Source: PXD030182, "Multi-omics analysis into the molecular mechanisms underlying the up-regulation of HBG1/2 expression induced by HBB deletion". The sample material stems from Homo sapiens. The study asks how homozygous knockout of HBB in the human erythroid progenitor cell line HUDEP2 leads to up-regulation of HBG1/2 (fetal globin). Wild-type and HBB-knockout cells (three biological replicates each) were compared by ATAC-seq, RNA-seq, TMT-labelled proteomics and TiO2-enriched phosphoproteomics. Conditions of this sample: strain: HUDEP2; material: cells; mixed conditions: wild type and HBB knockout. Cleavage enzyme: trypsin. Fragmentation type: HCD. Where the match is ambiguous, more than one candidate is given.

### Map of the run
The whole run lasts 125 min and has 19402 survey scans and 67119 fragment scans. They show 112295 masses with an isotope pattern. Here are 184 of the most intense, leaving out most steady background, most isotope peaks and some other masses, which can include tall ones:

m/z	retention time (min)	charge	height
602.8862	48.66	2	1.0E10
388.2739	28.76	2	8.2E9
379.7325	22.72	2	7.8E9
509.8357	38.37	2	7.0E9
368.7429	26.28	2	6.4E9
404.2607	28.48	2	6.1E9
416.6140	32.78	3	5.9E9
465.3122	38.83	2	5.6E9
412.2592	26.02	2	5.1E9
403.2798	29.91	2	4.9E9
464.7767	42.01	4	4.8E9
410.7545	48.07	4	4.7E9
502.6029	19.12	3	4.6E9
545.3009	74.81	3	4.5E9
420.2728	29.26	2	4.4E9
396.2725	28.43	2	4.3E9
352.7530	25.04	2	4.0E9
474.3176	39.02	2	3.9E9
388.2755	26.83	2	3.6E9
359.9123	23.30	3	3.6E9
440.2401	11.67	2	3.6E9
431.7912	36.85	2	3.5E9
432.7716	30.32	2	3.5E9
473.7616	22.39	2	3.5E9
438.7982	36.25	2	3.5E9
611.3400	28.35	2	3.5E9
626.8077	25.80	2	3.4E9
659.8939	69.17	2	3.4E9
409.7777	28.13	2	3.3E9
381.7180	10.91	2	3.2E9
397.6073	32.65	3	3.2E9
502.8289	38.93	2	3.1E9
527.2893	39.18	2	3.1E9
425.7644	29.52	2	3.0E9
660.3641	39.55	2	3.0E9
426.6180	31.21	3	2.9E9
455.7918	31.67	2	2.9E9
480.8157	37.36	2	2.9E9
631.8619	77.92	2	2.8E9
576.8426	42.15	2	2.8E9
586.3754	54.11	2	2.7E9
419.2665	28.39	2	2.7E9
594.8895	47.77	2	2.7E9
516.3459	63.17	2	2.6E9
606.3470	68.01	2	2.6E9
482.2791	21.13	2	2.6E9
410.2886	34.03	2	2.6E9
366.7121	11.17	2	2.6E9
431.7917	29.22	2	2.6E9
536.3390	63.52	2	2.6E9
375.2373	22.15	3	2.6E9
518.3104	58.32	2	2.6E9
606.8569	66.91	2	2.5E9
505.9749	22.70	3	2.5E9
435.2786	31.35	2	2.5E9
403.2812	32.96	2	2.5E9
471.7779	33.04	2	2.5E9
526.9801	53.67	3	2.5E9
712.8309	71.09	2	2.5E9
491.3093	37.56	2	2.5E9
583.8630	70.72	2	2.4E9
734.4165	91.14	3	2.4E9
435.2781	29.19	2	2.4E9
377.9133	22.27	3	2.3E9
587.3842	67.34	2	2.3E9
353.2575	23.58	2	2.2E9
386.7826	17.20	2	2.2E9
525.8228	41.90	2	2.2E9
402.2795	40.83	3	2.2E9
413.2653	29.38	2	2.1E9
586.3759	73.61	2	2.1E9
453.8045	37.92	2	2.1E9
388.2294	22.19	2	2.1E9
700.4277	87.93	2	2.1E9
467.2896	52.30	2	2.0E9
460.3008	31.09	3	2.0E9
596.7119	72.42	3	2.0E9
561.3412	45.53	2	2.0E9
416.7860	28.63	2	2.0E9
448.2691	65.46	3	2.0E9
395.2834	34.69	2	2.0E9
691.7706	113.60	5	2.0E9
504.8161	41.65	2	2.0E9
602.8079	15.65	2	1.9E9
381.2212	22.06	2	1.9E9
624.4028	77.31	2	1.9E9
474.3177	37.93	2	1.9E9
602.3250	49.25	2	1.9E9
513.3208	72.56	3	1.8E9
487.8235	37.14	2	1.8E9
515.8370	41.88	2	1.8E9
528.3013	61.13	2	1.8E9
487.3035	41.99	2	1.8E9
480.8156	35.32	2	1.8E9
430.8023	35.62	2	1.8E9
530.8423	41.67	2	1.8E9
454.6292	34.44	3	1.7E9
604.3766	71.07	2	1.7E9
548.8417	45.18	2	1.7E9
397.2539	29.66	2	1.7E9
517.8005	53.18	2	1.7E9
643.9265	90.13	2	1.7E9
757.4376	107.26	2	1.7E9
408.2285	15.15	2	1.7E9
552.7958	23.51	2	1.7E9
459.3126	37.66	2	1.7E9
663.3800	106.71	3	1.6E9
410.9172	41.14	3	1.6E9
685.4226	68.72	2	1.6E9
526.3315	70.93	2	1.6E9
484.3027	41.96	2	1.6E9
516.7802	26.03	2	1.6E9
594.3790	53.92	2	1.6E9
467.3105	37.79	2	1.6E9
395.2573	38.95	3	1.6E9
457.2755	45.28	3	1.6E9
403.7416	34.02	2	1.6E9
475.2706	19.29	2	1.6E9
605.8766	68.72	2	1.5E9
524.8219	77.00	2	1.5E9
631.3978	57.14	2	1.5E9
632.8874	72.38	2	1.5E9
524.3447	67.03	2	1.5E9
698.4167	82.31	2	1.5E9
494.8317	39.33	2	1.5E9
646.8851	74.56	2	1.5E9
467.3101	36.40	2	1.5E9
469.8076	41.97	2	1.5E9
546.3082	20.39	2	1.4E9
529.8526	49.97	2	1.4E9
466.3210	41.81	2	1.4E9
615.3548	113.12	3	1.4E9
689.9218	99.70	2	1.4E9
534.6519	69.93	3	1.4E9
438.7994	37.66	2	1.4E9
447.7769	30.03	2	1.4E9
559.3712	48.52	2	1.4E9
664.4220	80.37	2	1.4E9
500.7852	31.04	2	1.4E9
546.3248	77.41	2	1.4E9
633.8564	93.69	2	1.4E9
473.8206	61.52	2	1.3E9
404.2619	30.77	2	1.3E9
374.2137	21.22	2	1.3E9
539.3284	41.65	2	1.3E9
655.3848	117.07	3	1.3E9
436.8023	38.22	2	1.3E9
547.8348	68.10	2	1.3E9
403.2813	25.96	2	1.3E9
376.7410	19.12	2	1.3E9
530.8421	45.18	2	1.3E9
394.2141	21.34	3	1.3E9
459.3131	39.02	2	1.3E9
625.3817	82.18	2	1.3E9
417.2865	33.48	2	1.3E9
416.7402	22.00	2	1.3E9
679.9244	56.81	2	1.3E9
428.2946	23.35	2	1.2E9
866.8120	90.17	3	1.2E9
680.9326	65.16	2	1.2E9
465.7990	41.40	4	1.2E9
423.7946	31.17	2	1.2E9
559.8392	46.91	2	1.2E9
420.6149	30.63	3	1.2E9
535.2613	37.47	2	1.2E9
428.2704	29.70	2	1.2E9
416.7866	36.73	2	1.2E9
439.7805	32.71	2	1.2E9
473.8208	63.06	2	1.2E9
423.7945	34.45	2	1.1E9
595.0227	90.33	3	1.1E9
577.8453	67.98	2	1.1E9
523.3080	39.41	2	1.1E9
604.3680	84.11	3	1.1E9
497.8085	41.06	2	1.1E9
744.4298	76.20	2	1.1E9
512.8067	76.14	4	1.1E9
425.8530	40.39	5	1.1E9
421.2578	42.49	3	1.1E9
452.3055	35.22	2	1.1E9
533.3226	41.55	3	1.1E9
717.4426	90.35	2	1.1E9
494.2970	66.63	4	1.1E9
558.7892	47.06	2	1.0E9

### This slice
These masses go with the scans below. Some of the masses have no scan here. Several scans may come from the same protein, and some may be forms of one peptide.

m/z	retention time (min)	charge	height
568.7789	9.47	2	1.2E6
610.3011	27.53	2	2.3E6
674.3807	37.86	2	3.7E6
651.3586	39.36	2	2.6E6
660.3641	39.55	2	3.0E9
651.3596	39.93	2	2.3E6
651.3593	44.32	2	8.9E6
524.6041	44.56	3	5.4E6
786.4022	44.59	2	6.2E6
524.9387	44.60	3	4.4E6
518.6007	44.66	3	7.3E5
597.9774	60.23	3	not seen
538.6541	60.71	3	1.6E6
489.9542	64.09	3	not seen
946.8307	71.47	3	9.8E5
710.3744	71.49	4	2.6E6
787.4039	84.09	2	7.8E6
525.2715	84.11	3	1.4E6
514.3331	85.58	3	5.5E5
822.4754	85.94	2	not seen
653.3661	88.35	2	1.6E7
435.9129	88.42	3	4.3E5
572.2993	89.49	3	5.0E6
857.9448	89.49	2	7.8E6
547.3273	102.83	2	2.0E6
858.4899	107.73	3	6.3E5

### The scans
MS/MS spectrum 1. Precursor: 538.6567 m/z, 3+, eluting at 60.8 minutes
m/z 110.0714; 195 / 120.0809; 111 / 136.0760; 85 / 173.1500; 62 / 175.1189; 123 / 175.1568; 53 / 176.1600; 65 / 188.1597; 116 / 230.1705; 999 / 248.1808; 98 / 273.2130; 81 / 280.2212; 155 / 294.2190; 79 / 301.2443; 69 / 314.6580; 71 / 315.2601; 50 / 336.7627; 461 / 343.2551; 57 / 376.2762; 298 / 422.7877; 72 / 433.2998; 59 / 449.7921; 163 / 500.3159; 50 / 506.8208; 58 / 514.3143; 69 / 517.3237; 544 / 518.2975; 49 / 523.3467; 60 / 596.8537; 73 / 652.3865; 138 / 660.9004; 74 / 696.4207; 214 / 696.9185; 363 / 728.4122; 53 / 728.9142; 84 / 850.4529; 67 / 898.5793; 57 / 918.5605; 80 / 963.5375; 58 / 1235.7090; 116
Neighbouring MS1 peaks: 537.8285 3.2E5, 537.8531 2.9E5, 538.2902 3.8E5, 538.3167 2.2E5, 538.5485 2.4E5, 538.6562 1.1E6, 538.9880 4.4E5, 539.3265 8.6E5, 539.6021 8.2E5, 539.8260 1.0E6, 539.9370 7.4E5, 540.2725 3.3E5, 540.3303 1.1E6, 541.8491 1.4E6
Interpretation: [+229.1629]-K[+229.1629]IM[+15.9949]DEFK[+229.1629]
How sure: high
Protein: Vigilin (HDLBP, Q00341)
Fragment annotation: {"immonium F": 120.0809, "intact tag": 230.1705, "b1++": 294.2190, "y1": 376.2762, "parent-CH4SO+++": 517.3237, "y2": 523.3467, "y3": 652.3865, "y5-CH4SO": 850.4529, "b4-CH4SO": 898.5793, "y6-CH4SO": 963.5375}

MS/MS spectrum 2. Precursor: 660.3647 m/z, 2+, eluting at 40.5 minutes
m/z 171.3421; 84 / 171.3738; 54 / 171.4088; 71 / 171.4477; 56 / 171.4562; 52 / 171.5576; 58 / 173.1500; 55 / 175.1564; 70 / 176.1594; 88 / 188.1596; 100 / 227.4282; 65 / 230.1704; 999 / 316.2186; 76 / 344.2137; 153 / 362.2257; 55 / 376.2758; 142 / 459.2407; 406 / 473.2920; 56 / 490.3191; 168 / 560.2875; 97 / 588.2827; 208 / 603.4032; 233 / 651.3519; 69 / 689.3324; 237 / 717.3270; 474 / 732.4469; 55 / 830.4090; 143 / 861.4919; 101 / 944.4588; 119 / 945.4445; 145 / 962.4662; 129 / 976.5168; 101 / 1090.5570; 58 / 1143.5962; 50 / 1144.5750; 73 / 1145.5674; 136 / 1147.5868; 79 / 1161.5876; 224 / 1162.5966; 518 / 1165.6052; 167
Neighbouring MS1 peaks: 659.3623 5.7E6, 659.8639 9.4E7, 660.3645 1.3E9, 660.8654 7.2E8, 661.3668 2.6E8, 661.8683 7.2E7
Interpretation: [+229.1629]-NDEELNK[+229.1629]
How sure: very high
Protein: Histone H2A type 1-B/E (H2AC4, P04908) (or a close relative)
Fragment annotation: {"intact tag": 230.1704, "a1": 316.2186, "b1": 344.2137, "y1": 376.2758, "b2": 459.2407, "y2-NH3": 473.2920, "y2": 490.3191, "a3": 560.2875, "b3": 588.2827, "y3": 603.4032, "a4": 689.3324, "b4": 717.3270, "y4": 732.4469, "b5": 830.4090, "y5": 861.4919, "b6": 944.4588, "y6": 976.5168}

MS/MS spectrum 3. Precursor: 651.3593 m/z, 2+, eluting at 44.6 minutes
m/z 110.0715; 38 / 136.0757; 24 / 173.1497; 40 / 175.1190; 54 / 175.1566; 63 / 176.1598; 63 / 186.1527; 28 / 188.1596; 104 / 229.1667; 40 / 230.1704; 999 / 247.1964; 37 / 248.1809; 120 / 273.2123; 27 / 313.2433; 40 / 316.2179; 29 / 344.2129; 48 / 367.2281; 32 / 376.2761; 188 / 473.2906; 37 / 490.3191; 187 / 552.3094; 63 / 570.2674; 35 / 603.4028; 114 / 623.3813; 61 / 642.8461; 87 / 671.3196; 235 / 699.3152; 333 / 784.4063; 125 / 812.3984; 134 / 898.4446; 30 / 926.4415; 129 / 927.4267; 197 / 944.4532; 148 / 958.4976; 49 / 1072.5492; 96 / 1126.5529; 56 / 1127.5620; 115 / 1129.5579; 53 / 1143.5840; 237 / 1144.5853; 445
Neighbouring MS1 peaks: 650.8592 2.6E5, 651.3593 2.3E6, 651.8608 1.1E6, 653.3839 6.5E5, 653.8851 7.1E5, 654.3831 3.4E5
Against scan 2, this peptide measures about 18.01 Da lighter. Recurring here: that scan's b1, y1, y2 and y3. Shifted by that mass: that scan's b3 to 570.2674, b4 to 699.3152, b5 to 812.3984, b6 to 926.4415, y6 to 958.4976.
Interpretation: [+229.1629]-ND[-18.0106]EELNK[+229.1629]
How sure: low
Other possibilities: [+229.1629]-NDE[-18.0106]ELNK[+229.1629] (very low)
The fragments leave the site open.
Protein: Histone H2A type 1-B/E (H2AC4, P04908) (or a close relative)
Fragment annotation (first sequence): {"intact tag": 230.1704, "a1": 316.2179, "b1": 344.2129, "y1": 376.2761, "y2-NH3": 473.2906, "y2": 490.3191, "b3": 570.2674, "y3": 603.4028, "parent-NH3++": 642.8461, "a4": 671.3196, "b4": 699.3152, "a5": 784.4063, "b5": 812.3984, "a6": 898.4446, "b6": 926.4415, "y6": 958.4976}

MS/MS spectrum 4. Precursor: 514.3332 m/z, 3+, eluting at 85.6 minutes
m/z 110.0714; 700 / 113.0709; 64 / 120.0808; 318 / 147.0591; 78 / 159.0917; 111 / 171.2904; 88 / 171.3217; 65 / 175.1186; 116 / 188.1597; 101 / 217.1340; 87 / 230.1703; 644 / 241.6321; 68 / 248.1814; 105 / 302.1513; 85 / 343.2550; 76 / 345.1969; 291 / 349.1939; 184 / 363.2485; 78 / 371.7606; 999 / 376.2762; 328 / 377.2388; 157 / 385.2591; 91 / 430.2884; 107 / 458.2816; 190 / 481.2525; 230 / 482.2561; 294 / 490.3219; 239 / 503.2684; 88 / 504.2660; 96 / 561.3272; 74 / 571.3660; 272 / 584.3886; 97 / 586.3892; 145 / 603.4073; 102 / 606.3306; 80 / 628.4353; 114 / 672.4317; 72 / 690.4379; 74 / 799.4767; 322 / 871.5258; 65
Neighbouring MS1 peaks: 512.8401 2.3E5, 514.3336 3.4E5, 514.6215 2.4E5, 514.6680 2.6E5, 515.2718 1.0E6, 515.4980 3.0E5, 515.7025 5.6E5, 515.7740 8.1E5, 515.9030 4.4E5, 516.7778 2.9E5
Interpretation: not identified

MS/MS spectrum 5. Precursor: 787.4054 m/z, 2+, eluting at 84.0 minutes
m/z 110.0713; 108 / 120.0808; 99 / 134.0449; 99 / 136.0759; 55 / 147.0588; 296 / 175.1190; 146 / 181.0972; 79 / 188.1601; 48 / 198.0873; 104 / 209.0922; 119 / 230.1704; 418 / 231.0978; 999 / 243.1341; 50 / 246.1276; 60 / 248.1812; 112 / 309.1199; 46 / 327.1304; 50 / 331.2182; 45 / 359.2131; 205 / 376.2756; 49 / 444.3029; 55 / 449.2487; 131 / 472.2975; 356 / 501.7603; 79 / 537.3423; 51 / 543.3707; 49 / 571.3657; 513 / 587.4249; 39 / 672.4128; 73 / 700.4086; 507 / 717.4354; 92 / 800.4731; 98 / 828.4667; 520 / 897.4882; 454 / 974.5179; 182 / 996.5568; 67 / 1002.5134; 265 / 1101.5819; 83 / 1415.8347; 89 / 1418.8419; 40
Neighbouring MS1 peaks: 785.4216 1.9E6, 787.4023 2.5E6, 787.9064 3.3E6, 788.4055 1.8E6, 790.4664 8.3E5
Interpretation: [+229.1629]-EIVEQC[+71.0371]VLEPD
How sure: high
Protein: Cytosolic iron-sulfur assembly component 2A (CIAO2A, Q9H5X1)
Fragment annotation: {"y1": 134.0449, "intact tag": 230.1704, "y2": 231.0978, "int LE": 243.1341, "a1": 331.2182, "b1": 359.2131, "a2": 444.3029, "b2": 472.2975, "a3": 543.3707, "b3": 571.3657, "a4": 672.4128, "b4": 700.4086, "a5": 800.4731, "b5": 828.4667, "a6": 974.5179, "b6": 1002.5134, "b7": 1101.5819}

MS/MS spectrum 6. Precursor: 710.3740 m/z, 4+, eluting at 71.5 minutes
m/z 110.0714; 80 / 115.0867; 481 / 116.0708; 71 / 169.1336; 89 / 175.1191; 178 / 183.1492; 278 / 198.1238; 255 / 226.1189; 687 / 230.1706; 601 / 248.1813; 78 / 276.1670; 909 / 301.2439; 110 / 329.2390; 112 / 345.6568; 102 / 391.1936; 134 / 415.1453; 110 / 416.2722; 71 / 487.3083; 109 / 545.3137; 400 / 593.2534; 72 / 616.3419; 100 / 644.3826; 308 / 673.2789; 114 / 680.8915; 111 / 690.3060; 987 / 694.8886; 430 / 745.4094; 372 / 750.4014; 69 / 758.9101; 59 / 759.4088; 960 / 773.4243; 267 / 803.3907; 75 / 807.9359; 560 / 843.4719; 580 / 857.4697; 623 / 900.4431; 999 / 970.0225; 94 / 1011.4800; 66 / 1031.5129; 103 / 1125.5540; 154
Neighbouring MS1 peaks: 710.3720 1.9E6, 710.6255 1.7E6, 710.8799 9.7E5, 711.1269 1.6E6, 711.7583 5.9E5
Interpretation: [+229.1629]-VSEVEEEK[+229.1629]EPVPQPLPSDDTR
How sure: very high
Protein: U4/U6.U5 tri-snRNP-associated protein 1 (SART1, O43290)
Fragment annotation: {"y1": 175.1191, "int PQ-CO": 198.1238, "int PQ": 226.1189, "intact tag": 230.1706, "y2": 276.1670, "a1": 301.2439, "b1": 329.2390, "y6++": 345.6568, "y3": 391.1936, "int PSDD": 415.1453, "b2": 416.2722, "int EK[+229.1629]": 487.3083, "b3": 545.3137, "y5": 593.2534, "b4": 644.3826, "y6-NH3": 673.2789, "y6": 690.3060, "b8++": 694.8886, "b9-H2O++": 750.4014, "b9++": 759.4088, "b5": 773.4243, "y7": 803.3907, "b10++": 807.9359, "b11++": 857.4697, "y8": 900.4431, "b13++": 970.0225, "y9-NH3": 1011.4800, "b7": 1031.5129, "y10": 1125.5540}

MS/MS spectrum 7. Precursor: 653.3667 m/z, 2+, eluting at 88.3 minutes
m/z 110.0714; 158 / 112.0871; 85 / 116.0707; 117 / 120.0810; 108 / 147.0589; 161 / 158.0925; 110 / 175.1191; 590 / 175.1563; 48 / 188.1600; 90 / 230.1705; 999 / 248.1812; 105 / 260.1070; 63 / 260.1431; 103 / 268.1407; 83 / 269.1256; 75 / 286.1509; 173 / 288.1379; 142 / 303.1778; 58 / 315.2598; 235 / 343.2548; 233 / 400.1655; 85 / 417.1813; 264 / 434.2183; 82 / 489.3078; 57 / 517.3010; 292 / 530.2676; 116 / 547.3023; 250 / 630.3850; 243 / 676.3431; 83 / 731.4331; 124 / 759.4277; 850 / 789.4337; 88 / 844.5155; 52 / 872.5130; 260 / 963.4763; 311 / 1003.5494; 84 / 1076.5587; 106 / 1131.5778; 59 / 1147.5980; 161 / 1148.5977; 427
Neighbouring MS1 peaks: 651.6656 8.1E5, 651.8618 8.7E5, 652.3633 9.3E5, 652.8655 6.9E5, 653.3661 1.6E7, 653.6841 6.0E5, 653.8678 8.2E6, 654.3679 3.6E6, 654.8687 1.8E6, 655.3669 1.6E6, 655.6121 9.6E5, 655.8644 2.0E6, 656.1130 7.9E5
Interpretation: [+229.1629]-IC[+71.0371]LEIMQR
How sure: high
Protein: Vigilin (HDLBP, Q00341)
Fragment annotation: {"immonium R-NH3": 112.0871, "y1-NH3": 158.0925, "y1": 175.1191, "intact tag": 230.1705, "int MQ": 260.1070, "int C[+71.0371]L-CO": 260.1431, "y2-NH3": 286.1509, "int C[+71.0371]L": 288.1379, "y2": 303.1778, "a1": 315.2598, "b1": 343.2548, "int C[+71.0371]LE": 417.1813, "y3": 434.2183, "a2": 489.3078, "b2": 517.3010, "int C[+71.0371]LEI": 530.2676, "y4": 547.3023, "b3": 630.3850, "y5": 676.3431, "a4": 731.4331, "b4": 759.4277, "y6": 789.4337, "a5": 844.5155, "b5": 872.5130, "y7": 963.4763, "b6": 1003.5494}

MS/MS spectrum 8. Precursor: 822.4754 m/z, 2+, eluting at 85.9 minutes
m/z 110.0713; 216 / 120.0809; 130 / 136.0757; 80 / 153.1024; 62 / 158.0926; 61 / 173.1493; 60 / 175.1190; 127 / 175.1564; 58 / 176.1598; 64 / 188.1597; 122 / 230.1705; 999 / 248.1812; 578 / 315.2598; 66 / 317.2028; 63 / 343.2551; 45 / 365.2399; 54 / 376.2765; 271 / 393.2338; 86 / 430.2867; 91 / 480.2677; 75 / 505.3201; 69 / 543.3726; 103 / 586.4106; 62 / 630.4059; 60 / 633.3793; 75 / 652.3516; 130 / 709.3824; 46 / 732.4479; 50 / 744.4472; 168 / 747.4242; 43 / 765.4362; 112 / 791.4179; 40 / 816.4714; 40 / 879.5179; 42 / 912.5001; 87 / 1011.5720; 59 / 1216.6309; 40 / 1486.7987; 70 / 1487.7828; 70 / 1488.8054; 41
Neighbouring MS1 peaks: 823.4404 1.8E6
Interpretation: [+229.1629]-YSATLFVQEK[+229.1629]
How sure: very high
Protein: Rabenosyn-5 (RBSN, Q9H1K0)
Fragment annotation: {"immonium F": 120.0809, "immonium Y": 136.0757, "intact tag": 230.1705, "a1": 365.2399, "y1": 376.2765, "b1": 393.2338, "b2": 480.2677, "y2": 505.3201, "y3": 633.3793, "b4": 652.3516, "y4": 732.4479, "b5-H2O": 747.4242, "b5": 765.4362, "y5": 879.5179, "b6": 912.5001, "b7": 1011.5720}

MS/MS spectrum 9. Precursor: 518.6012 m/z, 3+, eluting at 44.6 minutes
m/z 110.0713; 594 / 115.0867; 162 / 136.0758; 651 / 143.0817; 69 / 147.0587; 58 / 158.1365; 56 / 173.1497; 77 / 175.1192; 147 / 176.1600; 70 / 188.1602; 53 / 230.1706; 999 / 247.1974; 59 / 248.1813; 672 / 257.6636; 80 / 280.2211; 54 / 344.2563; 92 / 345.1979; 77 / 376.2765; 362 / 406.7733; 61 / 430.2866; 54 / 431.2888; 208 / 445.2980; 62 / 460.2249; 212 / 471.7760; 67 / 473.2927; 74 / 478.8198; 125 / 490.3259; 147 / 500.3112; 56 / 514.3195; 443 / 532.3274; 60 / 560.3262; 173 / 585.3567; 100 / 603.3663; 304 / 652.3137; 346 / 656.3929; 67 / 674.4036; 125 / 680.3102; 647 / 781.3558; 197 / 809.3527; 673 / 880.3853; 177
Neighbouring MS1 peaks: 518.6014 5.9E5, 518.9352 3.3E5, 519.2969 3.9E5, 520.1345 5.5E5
Interpretation: [+229.1629]-DDGYEAAASS[-18.0106]K[+229.1629]
How sure: moderate
Other possibilities: [+229.1629]-DDGYEAAAS[-18.0106]SK[+229.1629] (very low)
The fragments leave the site open.
Protein: U4/U6.U5 tri-snRNP-associated protein 1 (SART1, O43290)
Fragment annotation (first sequence): {"int AA-CO": 115.0867, "immonium Y": 136.0758, "int AA": 143.0817, "intact tag": 230.1706, "y3-H2O++": 257.6636, "b1": 345.1979, "y1": 376.2765, "y2": 445.2980, "b2": 460.2249, "y3-H2O": 514.3195, "y3": 532.3274, "y4-H2O": 585.3567, "y4": 603.3663, "a4": 652.3137, "y5-H2O": 656.3929, "y5": 674.4036, "b4": 680.3102, "a5": 781.3558, "b5": 809.3527, "b6": 880.3853}

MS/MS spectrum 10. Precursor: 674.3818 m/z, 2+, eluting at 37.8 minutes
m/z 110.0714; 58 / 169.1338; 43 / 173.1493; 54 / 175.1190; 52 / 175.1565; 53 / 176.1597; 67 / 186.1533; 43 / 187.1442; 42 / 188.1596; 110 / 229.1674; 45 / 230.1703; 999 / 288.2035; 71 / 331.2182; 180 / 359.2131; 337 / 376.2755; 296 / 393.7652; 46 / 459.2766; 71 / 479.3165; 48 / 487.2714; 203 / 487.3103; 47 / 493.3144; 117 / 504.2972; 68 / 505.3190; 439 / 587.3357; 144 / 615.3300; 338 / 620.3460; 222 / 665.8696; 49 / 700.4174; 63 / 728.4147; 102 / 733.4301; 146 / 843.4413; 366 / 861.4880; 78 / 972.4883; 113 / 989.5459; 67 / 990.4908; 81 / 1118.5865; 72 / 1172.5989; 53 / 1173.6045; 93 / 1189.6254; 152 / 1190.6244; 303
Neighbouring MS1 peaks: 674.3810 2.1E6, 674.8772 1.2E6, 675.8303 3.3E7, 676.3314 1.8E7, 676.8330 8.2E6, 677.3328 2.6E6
Interpretation: [+229.1629]-EQQIDEK[+229.1629]
How sure: high
Other possibilities: [+229.1629]-EQQLDEK[+229.1629] (very low)
Leucine and isoleucine cannot be told apart here.
Protein: Rabenosyn-5 (RBSN, Q9H1K0) (or a close relative)
Fragment annotation (first sequence): {"intact tag": 230.1703, "a1": 331.2182, "b1": 359.2131, "y1": 376.2755, "a2": 459.2766, "b2": 487.2714, "y2-H2O": 487.3103, "y2": 505.3190, "a3": 587.3357, "b3": 615.3300, "y3": 620.3460, "parent-NH3++": 665.8696, "a4": 700.4174, "b4": 728.4147, "y4": 733.4301, "b5": 843.4413, "y5": 861.4880, "b6": 972.4883, "y6": 989.5459}

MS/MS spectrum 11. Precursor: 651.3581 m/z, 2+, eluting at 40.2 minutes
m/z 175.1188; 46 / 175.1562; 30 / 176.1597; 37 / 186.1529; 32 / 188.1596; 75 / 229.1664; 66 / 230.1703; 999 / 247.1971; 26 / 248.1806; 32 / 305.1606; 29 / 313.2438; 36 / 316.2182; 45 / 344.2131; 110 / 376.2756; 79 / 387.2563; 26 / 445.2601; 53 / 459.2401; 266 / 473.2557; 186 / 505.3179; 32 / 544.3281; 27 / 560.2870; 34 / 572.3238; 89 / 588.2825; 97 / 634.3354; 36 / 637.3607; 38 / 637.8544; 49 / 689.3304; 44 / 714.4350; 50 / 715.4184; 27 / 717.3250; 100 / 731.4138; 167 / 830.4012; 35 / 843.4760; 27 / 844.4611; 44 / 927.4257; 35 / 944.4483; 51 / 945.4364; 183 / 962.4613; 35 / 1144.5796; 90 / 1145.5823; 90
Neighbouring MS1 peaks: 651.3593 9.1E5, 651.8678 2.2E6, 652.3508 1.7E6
Interpretation: unknown

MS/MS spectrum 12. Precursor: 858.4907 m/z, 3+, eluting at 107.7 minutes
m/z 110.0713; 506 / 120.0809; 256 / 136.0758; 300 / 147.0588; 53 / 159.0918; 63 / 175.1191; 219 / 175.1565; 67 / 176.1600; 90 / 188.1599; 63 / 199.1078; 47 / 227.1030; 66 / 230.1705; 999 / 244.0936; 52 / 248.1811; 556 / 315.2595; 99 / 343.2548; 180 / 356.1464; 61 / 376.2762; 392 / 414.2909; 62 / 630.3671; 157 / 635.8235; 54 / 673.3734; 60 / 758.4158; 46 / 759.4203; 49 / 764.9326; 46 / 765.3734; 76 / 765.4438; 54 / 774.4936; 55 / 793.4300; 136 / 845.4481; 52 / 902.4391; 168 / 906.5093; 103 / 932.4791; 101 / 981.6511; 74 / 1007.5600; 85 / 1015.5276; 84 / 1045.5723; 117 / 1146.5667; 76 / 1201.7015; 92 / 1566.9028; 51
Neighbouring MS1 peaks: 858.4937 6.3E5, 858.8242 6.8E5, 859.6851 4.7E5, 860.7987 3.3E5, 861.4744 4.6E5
Interpretation: [+229.1629]-LASEYLTPEEMVTFK[+229.1629]K[+229.1629]
How sure: very high
Protein: U4/U6.U5 tri-snRNP-associated protein 1 (SART1, O43290)
Fragment annotation: {"immonium F": 120.0809, "immonium Y": 136.0758, "intact tag": 230.1705, "a1": 315.2595, "b1": 343.2548, "int PEE": 356.1464, "y1": 376.2762, "b2": 414.2909, "b4": 630.3671, "b5": 793.4300, "b6": 906.5093, "y4": 981.6511, "b7": 1007.5600, "y9": 1566.9028}

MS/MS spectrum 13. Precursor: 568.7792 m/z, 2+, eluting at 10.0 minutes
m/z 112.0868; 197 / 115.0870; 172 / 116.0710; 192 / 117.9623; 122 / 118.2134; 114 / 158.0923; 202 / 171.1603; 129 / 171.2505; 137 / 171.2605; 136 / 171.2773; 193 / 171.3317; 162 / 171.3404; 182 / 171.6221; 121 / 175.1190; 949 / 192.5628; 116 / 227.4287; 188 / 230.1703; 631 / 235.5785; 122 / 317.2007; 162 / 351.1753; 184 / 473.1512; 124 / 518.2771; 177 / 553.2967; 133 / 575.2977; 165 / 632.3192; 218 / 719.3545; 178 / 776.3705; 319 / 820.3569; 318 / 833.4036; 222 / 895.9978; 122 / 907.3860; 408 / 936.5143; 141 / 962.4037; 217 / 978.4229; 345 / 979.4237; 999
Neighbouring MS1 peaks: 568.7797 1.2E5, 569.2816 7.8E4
Interpretation: [+229.1629]-SGGSGGSGGER
How sure: very high
Protein: U4/U6.U5 tri-snRNP-associated protein 1 (SART1, O43290)
Fragment annotation: {"immonium R-NH3": 112.0868, "y1-NH3": 158.0923, "y1": 175.1190, "intact tag": 230.1703, "b1": 317.2007, "b4": 518.2771, "b5": 575.2977, "b6": 632.3192, "b7": 719.3545, "b8": 776.3705, "y10": 820.3569, "b9": 833.4036}

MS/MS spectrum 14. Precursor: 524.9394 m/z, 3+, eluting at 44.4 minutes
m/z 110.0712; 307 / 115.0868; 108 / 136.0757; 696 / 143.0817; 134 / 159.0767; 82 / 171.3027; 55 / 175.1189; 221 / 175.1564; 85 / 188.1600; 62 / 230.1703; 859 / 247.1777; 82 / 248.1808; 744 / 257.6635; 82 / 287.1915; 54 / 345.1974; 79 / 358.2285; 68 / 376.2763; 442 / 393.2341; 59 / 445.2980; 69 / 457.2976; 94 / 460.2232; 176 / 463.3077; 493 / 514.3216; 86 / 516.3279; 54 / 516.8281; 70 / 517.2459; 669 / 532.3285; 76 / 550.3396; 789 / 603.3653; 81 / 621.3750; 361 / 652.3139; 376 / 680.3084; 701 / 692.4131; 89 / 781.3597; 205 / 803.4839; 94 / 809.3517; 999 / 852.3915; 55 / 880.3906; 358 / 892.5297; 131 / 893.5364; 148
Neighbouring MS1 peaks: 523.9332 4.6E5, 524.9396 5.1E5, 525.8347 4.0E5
Interpretation: [+229.1629]-DDGYEAAASSK[+229.1629] picked at isotope +1
How sure: very high
Protein: U4/U6.U5 tri-snRNP-associated protein 1 (SART1, O43290)
Fragment annotation: {"int AA-CO": 115.0868, "immonium Y": 136.0757, "int AA": 143.0817, "int AS": 159.0767, "intact tag": 230.1703, "b1": 345.1974, "y1": 376.2763, "y2-H2O": 445.2980, "b2": 460.2232, "y2": 463.3077, "b3": 517.2459, "y3-H2O": 532.3285, "y3": 550.3396, "y4-H2O": 603.3653, "y4": 621.3750, "a4": 652.3139, "b4": 680.3084, "y5": 692.4131, "a5": 781.3597, "b5": 809.3517, "a6": 852.3915, "b6": 880.3906}

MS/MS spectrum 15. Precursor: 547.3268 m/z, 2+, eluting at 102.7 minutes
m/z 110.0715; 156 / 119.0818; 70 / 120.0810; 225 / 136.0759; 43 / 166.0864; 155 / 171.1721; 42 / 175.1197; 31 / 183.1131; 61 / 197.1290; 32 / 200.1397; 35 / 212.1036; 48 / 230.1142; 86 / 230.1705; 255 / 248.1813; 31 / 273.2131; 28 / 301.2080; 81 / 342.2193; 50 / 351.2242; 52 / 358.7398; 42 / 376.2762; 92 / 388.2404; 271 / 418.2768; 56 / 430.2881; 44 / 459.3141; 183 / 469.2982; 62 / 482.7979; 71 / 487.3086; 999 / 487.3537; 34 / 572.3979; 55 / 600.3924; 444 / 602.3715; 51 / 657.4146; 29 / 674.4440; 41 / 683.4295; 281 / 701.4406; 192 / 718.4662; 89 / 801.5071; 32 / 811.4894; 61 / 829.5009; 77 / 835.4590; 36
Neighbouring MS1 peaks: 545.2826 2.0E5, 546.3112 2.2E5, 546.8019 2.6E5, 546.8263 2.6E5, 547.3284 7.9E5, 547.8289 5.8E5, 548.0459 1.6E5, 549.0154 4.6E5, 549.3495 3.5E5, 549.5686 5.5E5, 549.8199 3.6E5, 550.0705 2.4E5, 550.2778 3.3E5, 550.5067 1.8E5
Interpretation: [+229.1629]-ASVITQVF
How sure: very high
Protein: Vigilin (HDLBP, Q00341)
Fragment annotation: {"immonium F": 120.0810, "y1": 166.0864, "int TQ-H2O": 212.1036, "int TQ": 230.1142, "intact tag": 230.1705, "a1": 273.2131, "b1": 301.2080, "b2": 388.2404, "a3": 459.3141, "b3-H2O": 469.2982, "b3": 487.3086, "a4": 572.3979, "b4": 600.3924, "b5-H2O": 683.4295, "b5": 701.4406, "a6": 801.5071, "b6-H2O": 811.4894, "b6": 829.5009}

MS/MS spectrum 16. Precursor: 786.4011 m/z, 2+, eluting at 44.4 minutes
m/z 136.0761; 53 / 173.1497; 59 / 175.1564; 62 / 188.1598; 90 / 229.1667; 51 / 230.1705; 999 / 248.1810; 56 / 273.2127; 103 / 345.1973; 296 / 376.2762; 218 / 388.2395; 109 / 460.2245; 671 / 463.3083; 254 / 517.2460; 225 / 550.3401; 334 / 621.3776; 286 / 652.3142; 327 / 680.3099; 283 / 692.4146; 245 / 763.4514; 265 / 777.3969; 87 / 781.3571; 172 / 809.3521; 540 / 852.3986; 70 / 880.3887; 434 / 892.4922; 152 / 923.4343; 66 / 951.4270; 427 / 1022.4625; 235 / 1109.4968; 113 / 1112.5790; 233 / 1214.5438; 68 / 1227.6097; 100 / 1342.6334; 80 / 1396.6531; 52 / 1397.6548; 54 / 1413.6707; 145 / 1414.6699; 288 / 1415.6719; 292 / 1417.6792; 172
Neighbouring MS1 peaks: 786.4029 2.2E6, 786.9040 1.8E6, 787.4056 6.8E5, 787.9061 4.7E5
Interpretation: [+229.1629]-DDGYEAAASSK[+229.1629]
How sure: very high
Protein: U4/U6.U5 tri-snRNP-associated protein 1 (SART1, O43290)
Fragment annotation: {"immonium Y": 136.0761, "intact tag": 230.1705, "b1": 345.1973, "y1": 376.2762, "b2": 460.2245, "y2": 463.3083, "b3": 517.2460, "y3": 550.3401, "y4": 621.3776, "a4": 652.3142, "b4": 680.3099, "y5": 692.4146, "y6": 763.4514, "parent-H2O++": 777.3969, "a5": 781.3571, "b5": 809.3521, "a6": 852.3986, "b6": 880.3887, "y7": 892.4922, "a7": 923.4343, "b7": 951.4270, "b8": 1022.4625, "b9": 1109.4968, "y9": 1112.5790, "y10": 1227.6097}

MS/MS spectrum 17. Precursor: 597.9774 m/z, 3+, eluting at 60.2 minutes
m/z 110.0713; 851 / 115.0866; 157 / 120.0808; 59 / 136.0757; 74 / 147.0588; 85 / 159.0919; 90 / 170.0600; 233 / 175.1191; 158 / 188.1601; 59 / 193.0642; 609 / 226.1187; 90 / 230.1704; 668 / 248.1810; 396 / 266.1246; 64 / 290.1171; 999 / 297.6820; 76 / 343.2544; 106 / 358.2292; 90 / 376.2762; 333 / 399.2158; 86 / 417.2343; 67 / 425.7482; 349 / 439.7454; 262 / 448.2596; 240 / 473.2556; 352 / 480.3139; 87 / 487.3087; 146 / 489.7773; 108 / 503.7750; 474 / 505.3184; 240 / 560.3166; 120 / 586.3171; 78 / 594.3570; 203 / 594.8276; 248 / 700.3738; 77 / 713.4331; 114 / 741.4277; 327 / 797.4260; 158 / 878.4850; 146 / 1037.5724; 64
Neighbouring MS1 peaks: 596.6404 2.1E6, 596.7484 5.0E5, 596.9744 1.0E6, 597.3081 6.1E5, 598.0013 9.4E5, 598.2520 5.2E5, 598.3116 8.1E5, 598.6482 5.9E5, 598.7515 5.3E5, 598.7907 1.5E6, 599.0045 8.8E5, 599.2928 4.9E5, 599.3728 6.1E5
Interpretation: [+229.1629]-LHNFHQLSAPQPC[+71.0371]
How sure: high
Protein: Protein arginine N-methyltransferase 5 (PRMT5, O14744)
Fragment annotation: {"immonium H": 110.0713, "immonium F": 120.0808, "y1": 193.0642, "int PQ": 226.1187, "intact tag": 230.1704, "int HQ": 266.1246, "y2": 290.1171, "b3++": 297.6820, "b1": 343.2544, "b5++": 439.7454, "b2": 480.3139, "b6++": 503.7750, "b7++": 560.3166, "b3": 594.3570, "b8-H2O++": 594.8276, "a4": 713.4331, "b4": 741.4277, "b5": 878.4850}

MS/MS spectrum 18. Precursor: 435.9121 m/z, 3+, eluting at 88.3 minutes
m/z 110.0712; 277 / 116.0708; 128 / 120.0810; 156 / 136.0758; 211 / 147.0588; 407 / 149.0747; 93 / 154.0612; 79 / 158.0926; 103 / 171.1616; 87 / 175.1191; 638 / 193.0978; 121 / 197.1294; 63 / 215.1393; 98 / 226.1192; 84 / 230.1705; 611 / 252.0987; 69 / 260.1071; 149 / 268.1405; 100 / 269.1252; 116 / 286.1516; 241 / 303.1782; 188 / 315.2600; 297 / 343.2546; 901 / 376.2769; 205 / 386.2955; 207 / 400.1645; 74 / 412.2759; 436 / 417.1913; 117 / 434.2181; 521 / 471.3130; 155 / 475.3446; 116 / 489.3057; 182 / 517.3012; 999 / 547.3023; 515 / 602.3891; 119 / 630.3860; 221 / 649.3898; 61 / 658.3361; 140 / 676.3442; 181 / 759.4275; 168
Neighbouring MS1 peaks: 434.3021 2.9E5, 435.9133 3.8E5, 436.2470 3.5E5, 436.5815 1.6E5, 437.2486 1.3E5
The same neutral mass as scan 7, at another charge and at about the same time. Shared peaks include scan 7's b2, b3, b4, y1, y2, y3, y4 and y5.
Interpretation: [+229.1629]-IC[+71.0371]LEIMQR
How sure: high
Protein: Vigilin (HDLBP, Q00341)
Fragment annotation: {"y1-NH3": 158.0926, "y1": 175.1191, "y5+++": 226.1192, "intact tag": 230.1705, "int MQ": 260.1071, "y2-NH3": 286.1516, "y2": 303.1782, "a1": 315.2600, "b1": 343.2546, "y3-NH3": 417.1913, "y3": 434.2181, "a2": 489.3057, "b2": 517.3012, "y4": 547.3023, "a3": 602.3891, "b3": 630.3860, "y5-H2O": 658.3361, "y5": 676.3442, "b4": 759.4275}

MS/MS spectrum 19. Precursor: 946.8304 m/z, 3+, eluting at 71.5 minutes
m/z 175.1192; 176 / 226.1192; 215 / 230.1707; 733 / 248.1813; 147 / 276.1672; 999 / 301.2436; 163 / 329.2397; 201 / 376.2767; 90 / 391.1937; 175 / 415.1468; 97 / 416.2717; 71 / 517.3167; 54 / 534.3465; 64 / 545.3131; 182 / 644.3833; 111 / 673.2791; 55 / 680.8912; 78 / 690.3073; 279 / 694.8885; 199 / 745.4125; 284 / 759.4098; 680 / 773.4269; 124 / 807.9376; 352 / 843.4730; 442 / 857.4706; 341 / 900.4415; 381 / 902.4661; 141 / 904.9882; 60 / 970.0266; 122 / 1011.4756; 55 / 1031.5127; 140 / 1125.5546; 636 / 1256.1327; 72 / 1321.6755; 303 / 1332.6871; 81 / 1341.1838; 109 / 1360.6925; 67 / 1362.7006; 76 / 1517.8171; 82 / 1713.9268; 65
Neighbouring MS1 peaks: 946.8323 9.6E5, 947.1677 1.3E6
The same neutral mass as scan 6, in a different charge state and at about the same time. The peaks in common include scan 6's b11++, b13++, y1, y2, y3, y6, y8 and y10.
Interpretation: [+229.1629]-VSEVEEEK[+229.1629]EPVPQPLPSDDTR
How sure: very high
Protein: U4/U6.U5 tri-snRNP-associated protein 1 (SART1, O43290)
Fragment annotation: {"y1": 175.1192, "int PQ": 226.1192, "intact tag": 230.1707, "y2": 276.1672, "a1": 301.2436, "b1": 329.2397, "y3": 391.1937, "int PSDD": 415.1468, "b2": 416.2717, "a3": 517.3167, "b3": 545.3131, "b4": 644.3833, "y6-NH3": 673.2791, "y6": 690.3073, "b8++": 694.8885, "b9++": 759.4098, "b5": 773.4269, "b10++": 807.9376, "b11++": 857.4706, "y8": 900.4415, "b6": 902.4661, "b13++": 970.0266, "y9-NH3": 1011.4756, "b7": 1031.5127, "y10": 1125.5546, "y12": 1321.6755, "b20++": 1332.6871, "b9": 1517.8171, "b11": 1713.9268}

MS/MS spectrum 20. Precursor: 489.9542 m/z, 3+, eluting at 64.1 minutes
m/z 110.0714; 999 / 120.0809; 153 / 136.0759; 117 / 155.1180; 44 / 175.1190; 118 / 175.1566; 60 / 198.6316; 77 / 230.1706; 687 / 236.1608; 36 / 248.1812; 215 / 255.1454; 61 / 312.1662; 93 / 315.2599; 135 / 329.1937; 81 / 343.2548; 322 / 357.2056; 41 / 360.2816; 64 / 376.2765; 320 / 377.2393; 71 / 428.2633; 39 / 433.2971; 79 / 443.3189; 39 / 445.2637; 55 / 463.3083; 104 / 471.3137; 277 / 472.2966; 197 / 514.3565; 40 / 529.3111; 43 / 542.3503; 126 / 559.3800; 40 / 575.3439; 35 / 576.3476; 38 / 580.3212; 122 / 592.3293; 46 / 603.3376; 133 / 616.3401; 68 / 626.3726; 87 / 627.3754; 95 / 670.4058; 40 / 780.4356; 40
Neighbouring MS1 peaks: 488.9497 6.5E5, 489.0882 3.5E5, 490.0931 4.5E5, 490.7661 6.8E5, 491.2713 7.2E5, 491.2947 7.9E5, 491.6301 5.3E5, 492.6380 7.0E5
Interpretation: [+229.1629]-LQAQS[-18.0106]LSTVGPR
How sure: moderate
Other possibilities: [+229.1629]-LQAQSLS[-18.0106]TVGPR (very low)
The fragments leave the site open.
Protein: U4/U6.U5 tri-snRNP-associated protein 1 (SART1, O43290)
Fragment annotation (first sequence): {"y1": 175.1190, "intact tag": 230.1706, "y2-NH3": 255.1454, "y3-NH3": 312.1662, "a1": 315.2599, "y3": 329.1937, "b1": 343.2548, "y4": 428.2633, "a2": 443.3189, "b2": 471.3137, "a3": 514.3565, "y5": 529.3111, "b3": 542.3503, "y6": 616.3401, "b4": 670.4058, "y8-H2O": 780.4356}

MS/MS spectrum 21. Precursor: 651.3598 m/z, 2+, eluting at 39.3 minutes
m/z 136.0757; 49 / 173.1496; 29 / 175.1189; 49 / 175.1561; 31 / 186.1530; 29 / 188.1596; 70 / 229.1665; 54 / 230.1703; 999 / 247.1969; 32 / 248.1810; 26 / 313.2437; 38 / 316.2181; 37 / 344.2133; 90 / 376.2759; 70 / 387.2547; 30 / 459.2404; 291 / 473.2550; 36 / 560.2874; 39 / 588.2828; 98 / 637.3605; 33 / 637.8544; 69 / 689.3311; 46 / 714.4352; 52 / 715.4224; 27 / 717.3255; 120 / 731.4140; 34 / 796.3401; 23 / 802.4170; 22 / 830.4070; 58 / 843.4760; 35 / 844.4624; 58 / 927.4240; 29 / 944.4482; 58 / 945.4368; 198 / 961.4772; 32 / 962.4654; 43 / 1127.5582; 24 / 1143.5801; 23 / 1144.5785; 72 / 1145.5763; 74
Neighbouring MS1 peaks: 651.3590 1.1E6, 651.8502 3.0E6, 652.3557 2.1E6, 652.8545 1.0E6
Interpretation: unknown

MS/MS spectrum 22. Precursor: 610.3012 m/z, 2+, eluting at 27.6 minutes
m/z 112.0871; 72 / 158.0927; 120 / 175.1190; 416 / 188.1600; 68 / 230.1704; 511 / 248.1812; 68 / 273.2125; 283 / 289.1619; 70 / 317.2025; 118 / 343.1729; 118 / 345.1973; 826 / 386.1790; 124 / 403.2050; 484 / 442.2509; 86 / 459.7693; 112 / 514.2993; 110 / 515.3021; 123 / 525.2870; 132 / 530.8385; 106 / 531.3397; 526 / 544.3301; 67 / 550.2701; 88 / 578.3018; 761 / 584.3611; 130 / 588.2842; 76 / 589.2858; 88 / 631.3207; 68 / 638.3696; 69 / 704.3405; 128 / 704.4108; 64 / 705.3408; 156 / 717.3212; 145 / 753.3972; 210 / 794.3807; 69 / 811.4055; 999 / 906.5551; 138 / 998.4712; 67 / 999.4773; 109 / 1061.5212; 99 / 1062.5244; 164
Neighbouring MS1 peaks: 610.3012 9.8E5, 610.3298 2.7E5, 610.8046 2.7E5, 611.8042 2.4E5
Interpretation: [+229.1629]-DPM[+15.9949]IDNNR
How sure: very high
Protein: Protein arginine N-methyltransferase 5 (PRMT5, O14744)
Fragment annotation: {"immonium R-NH3": 112.0871, "y1-NH3": 158.0927, "y1": 175.1190, "intact tag": 230.1704, "y2": 289.1619, "a1": 317.2025, "b1": 345.1973, "y3-NH3": 386.1790, "y3": 403.2050, "b2": 442.2509, "b3-CH4SO": 525.2870, "parent-CH4SO++": 578.3018, "b3": 589.2858, "y5": 631.3207, "b4-CH4SO": 638.3696, "b5-CH4SO": 753.3972, "y7-CH4SO": 811.4055}

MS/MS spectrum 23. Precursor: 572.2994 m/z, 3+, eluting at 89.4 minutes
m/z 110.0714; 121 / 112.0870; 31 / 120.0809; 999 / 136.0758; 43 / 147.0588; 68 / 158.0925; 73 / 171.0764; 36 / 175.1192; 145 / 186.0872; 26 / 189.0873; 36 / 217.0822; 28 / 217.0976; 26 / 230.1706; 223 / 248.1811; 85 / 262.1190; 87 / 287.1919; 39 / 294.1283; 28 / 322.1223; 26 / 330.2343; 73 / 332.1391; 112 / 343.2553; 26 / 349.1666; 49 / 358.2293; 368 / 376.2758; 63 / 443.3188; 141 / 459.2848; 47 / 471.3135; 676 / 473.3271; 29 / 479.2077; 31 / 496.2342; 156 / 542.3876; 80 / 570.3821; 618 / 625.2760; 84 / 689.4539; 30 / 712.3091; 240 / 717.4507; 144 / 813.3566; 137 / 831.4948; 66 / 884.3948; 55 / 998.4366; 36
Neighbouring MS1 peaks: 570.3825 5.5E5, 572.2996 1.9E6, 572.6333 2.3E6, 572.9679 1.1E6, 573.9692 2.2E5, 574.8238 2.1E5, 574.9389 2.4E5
Interpretation: [+229.1629]-GAIVFNATSEFC[+71.0371]R
How sure: high
Protein: U4/U6.U5 tri-snRNP-associated protein 1 (SART1, O43290)
Fragment annotation: {"immonium R-NH3": 112.0870, "immonium F": 120.0809, "y1-NH3": 158.0925, "int TS-H2O": 171.0764, "y1": 175.1192, "int NA": 186.0872, "int TS": 189.0873, "int SE": 217.0822, "intact tag": 230.1706, "int FN": 262.1190, "b1": 287.1919, "int FC[+71.0371]-CO": 294.1283, "int FC[+71.0371]": 322.1223, "a2": 330.2343, "y2-NH3": 332.1391, "y2": 349.1666, "b2": 358.2293, "a3": 443.3188, "b3": 471.3135, "y3-NH3": 479.2077, "y3": 496.2342, "a4": 542.3876, "b4": 570.3821, "y4": 625.2760, "a5": 689.4539, "y5": 712.3091, "b5": 717.4507, "y6": 813.3566, "b6": 831.4948, "y7": 884.3948, "y8": 998.4366}

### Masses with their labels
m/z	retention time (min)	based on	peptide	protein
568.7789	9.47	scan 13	[+229.1629]-SGGSGGSGGER	SART1
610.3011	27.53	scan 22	[+229.1629]-DPM[+15.9949]IDNNR	PRMT5
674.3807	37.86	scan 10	[+229.1629]-EQQIDEK[+229.1629]	RBSN (or a close relative)
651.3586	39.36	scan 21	unassigned	-
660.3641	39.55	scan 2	[+229.1629]-NDEELNK[+229.1629]	H2AC4 (or a close relative)
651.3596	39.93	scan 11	unassigned	-
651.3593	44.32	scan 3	[+229.1629]-ND[-18.0106]EELNK[+229.1629] (site uncertain)	H2AC4 (or a close relative)
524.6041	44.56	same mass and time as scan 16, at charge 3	[+229.1629]-DDGYEAAASSK[+229.1629]	SART1
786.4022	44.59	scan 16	[+229.1629]-DDGYEAAASSK[+229.1629]	SART1
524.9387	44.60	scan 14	[+229.1629]-DDGYEAAASSK[+229.1629] picked at isotope +1	SART1
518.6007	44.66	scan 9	[+229.1629]-DDGYEAAASS[-18.0106]K[+229.1629] (site uncertain)	SART1
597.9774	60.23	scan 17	[+229.1629]-LHNFHQLSAPQPC[+71.0371]	PRMT5
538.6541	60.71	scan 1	[+229.1629]-K[+229.1629]IM[+15.9949]DEFK[+229.1629]	HDLBP
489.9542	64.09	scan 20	[+229.1629]-LQAQS[-18.0106]LSTVGPR (site uncertain)	SART1
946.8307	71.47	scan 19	[+229.1629]-VSEVEEEK[+229.1629]EPVPQPLPSDDTR	SART1
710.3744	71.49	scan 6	[+229.1629]-VSEVEEEK[+229.1629]EPVPQPLPSDDTR	SART1
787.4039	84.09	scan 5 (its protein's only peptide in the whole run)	[+229.1629]-EIVEQC[+71.0371]VLEPD	CIAO2A (rests on one peptide)
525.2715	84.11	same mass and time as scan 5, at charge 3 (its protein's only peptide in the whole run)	[+229.1629]-EIVEQC[+71.0371]VLEPD	CIAO2A (rests on one peptide)
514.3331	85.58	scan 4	unassigned	-
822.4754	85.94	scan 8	[+229.1629]-YSATLFVQEK[+229.1629]	RBSN
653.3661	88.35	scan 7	[+229.1629]-IC[+71.0371]LEIMQR	HDLBP
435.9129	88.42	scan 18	[+229.1629]-IC[+71.0371]LEIMQR	HDLBP
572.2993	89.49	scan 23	[+229.1629]-GAIVFNATSEFC[+71.0371]R	SART1
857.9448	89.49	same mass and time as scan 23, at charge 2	[+229.1629]-GAIVFNATSEFC[+71.0371]R	SART1
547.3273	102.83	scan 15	[+229.1629]-ASVITQVF	HDLBP
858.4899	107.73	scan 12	[+229.1629]-LASEYLTPEEMVTFK[+229.1629]K[+229.1629]	SART1

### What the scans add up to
- Scans 1, 7, 15 and 18: 3 peptides of Vigilin (HDLBP, Q00341). These scans cover residues 73-80, 103-110 and 1152-1158 of its 1268 residues.
- Scans 6, 9, 12, 13, 14, 16, 19, 20 and 23: 6 peptides of U4/U6.U5 tri-snRNP-associated protein 1 (SART1, O43290). These scans cover residues 42-52, 99-109, 374-401, 447-467 and 549-561 of its 800 residues.
- Scans 8 and 10: 2 peptides of Rabenosyn-5 (RBSN, Q9H1K0). These scans cover residues 263-269 and 360-369 of its 784 residues. 1 of the peptides could also come from a close relative.
- Scans 17 and 22: 2 peptides of Protein arginine N-methyltransferase 5 (PRMT5, O14744). These scans cover residues 506-518 and 527-534 of its 637 residues.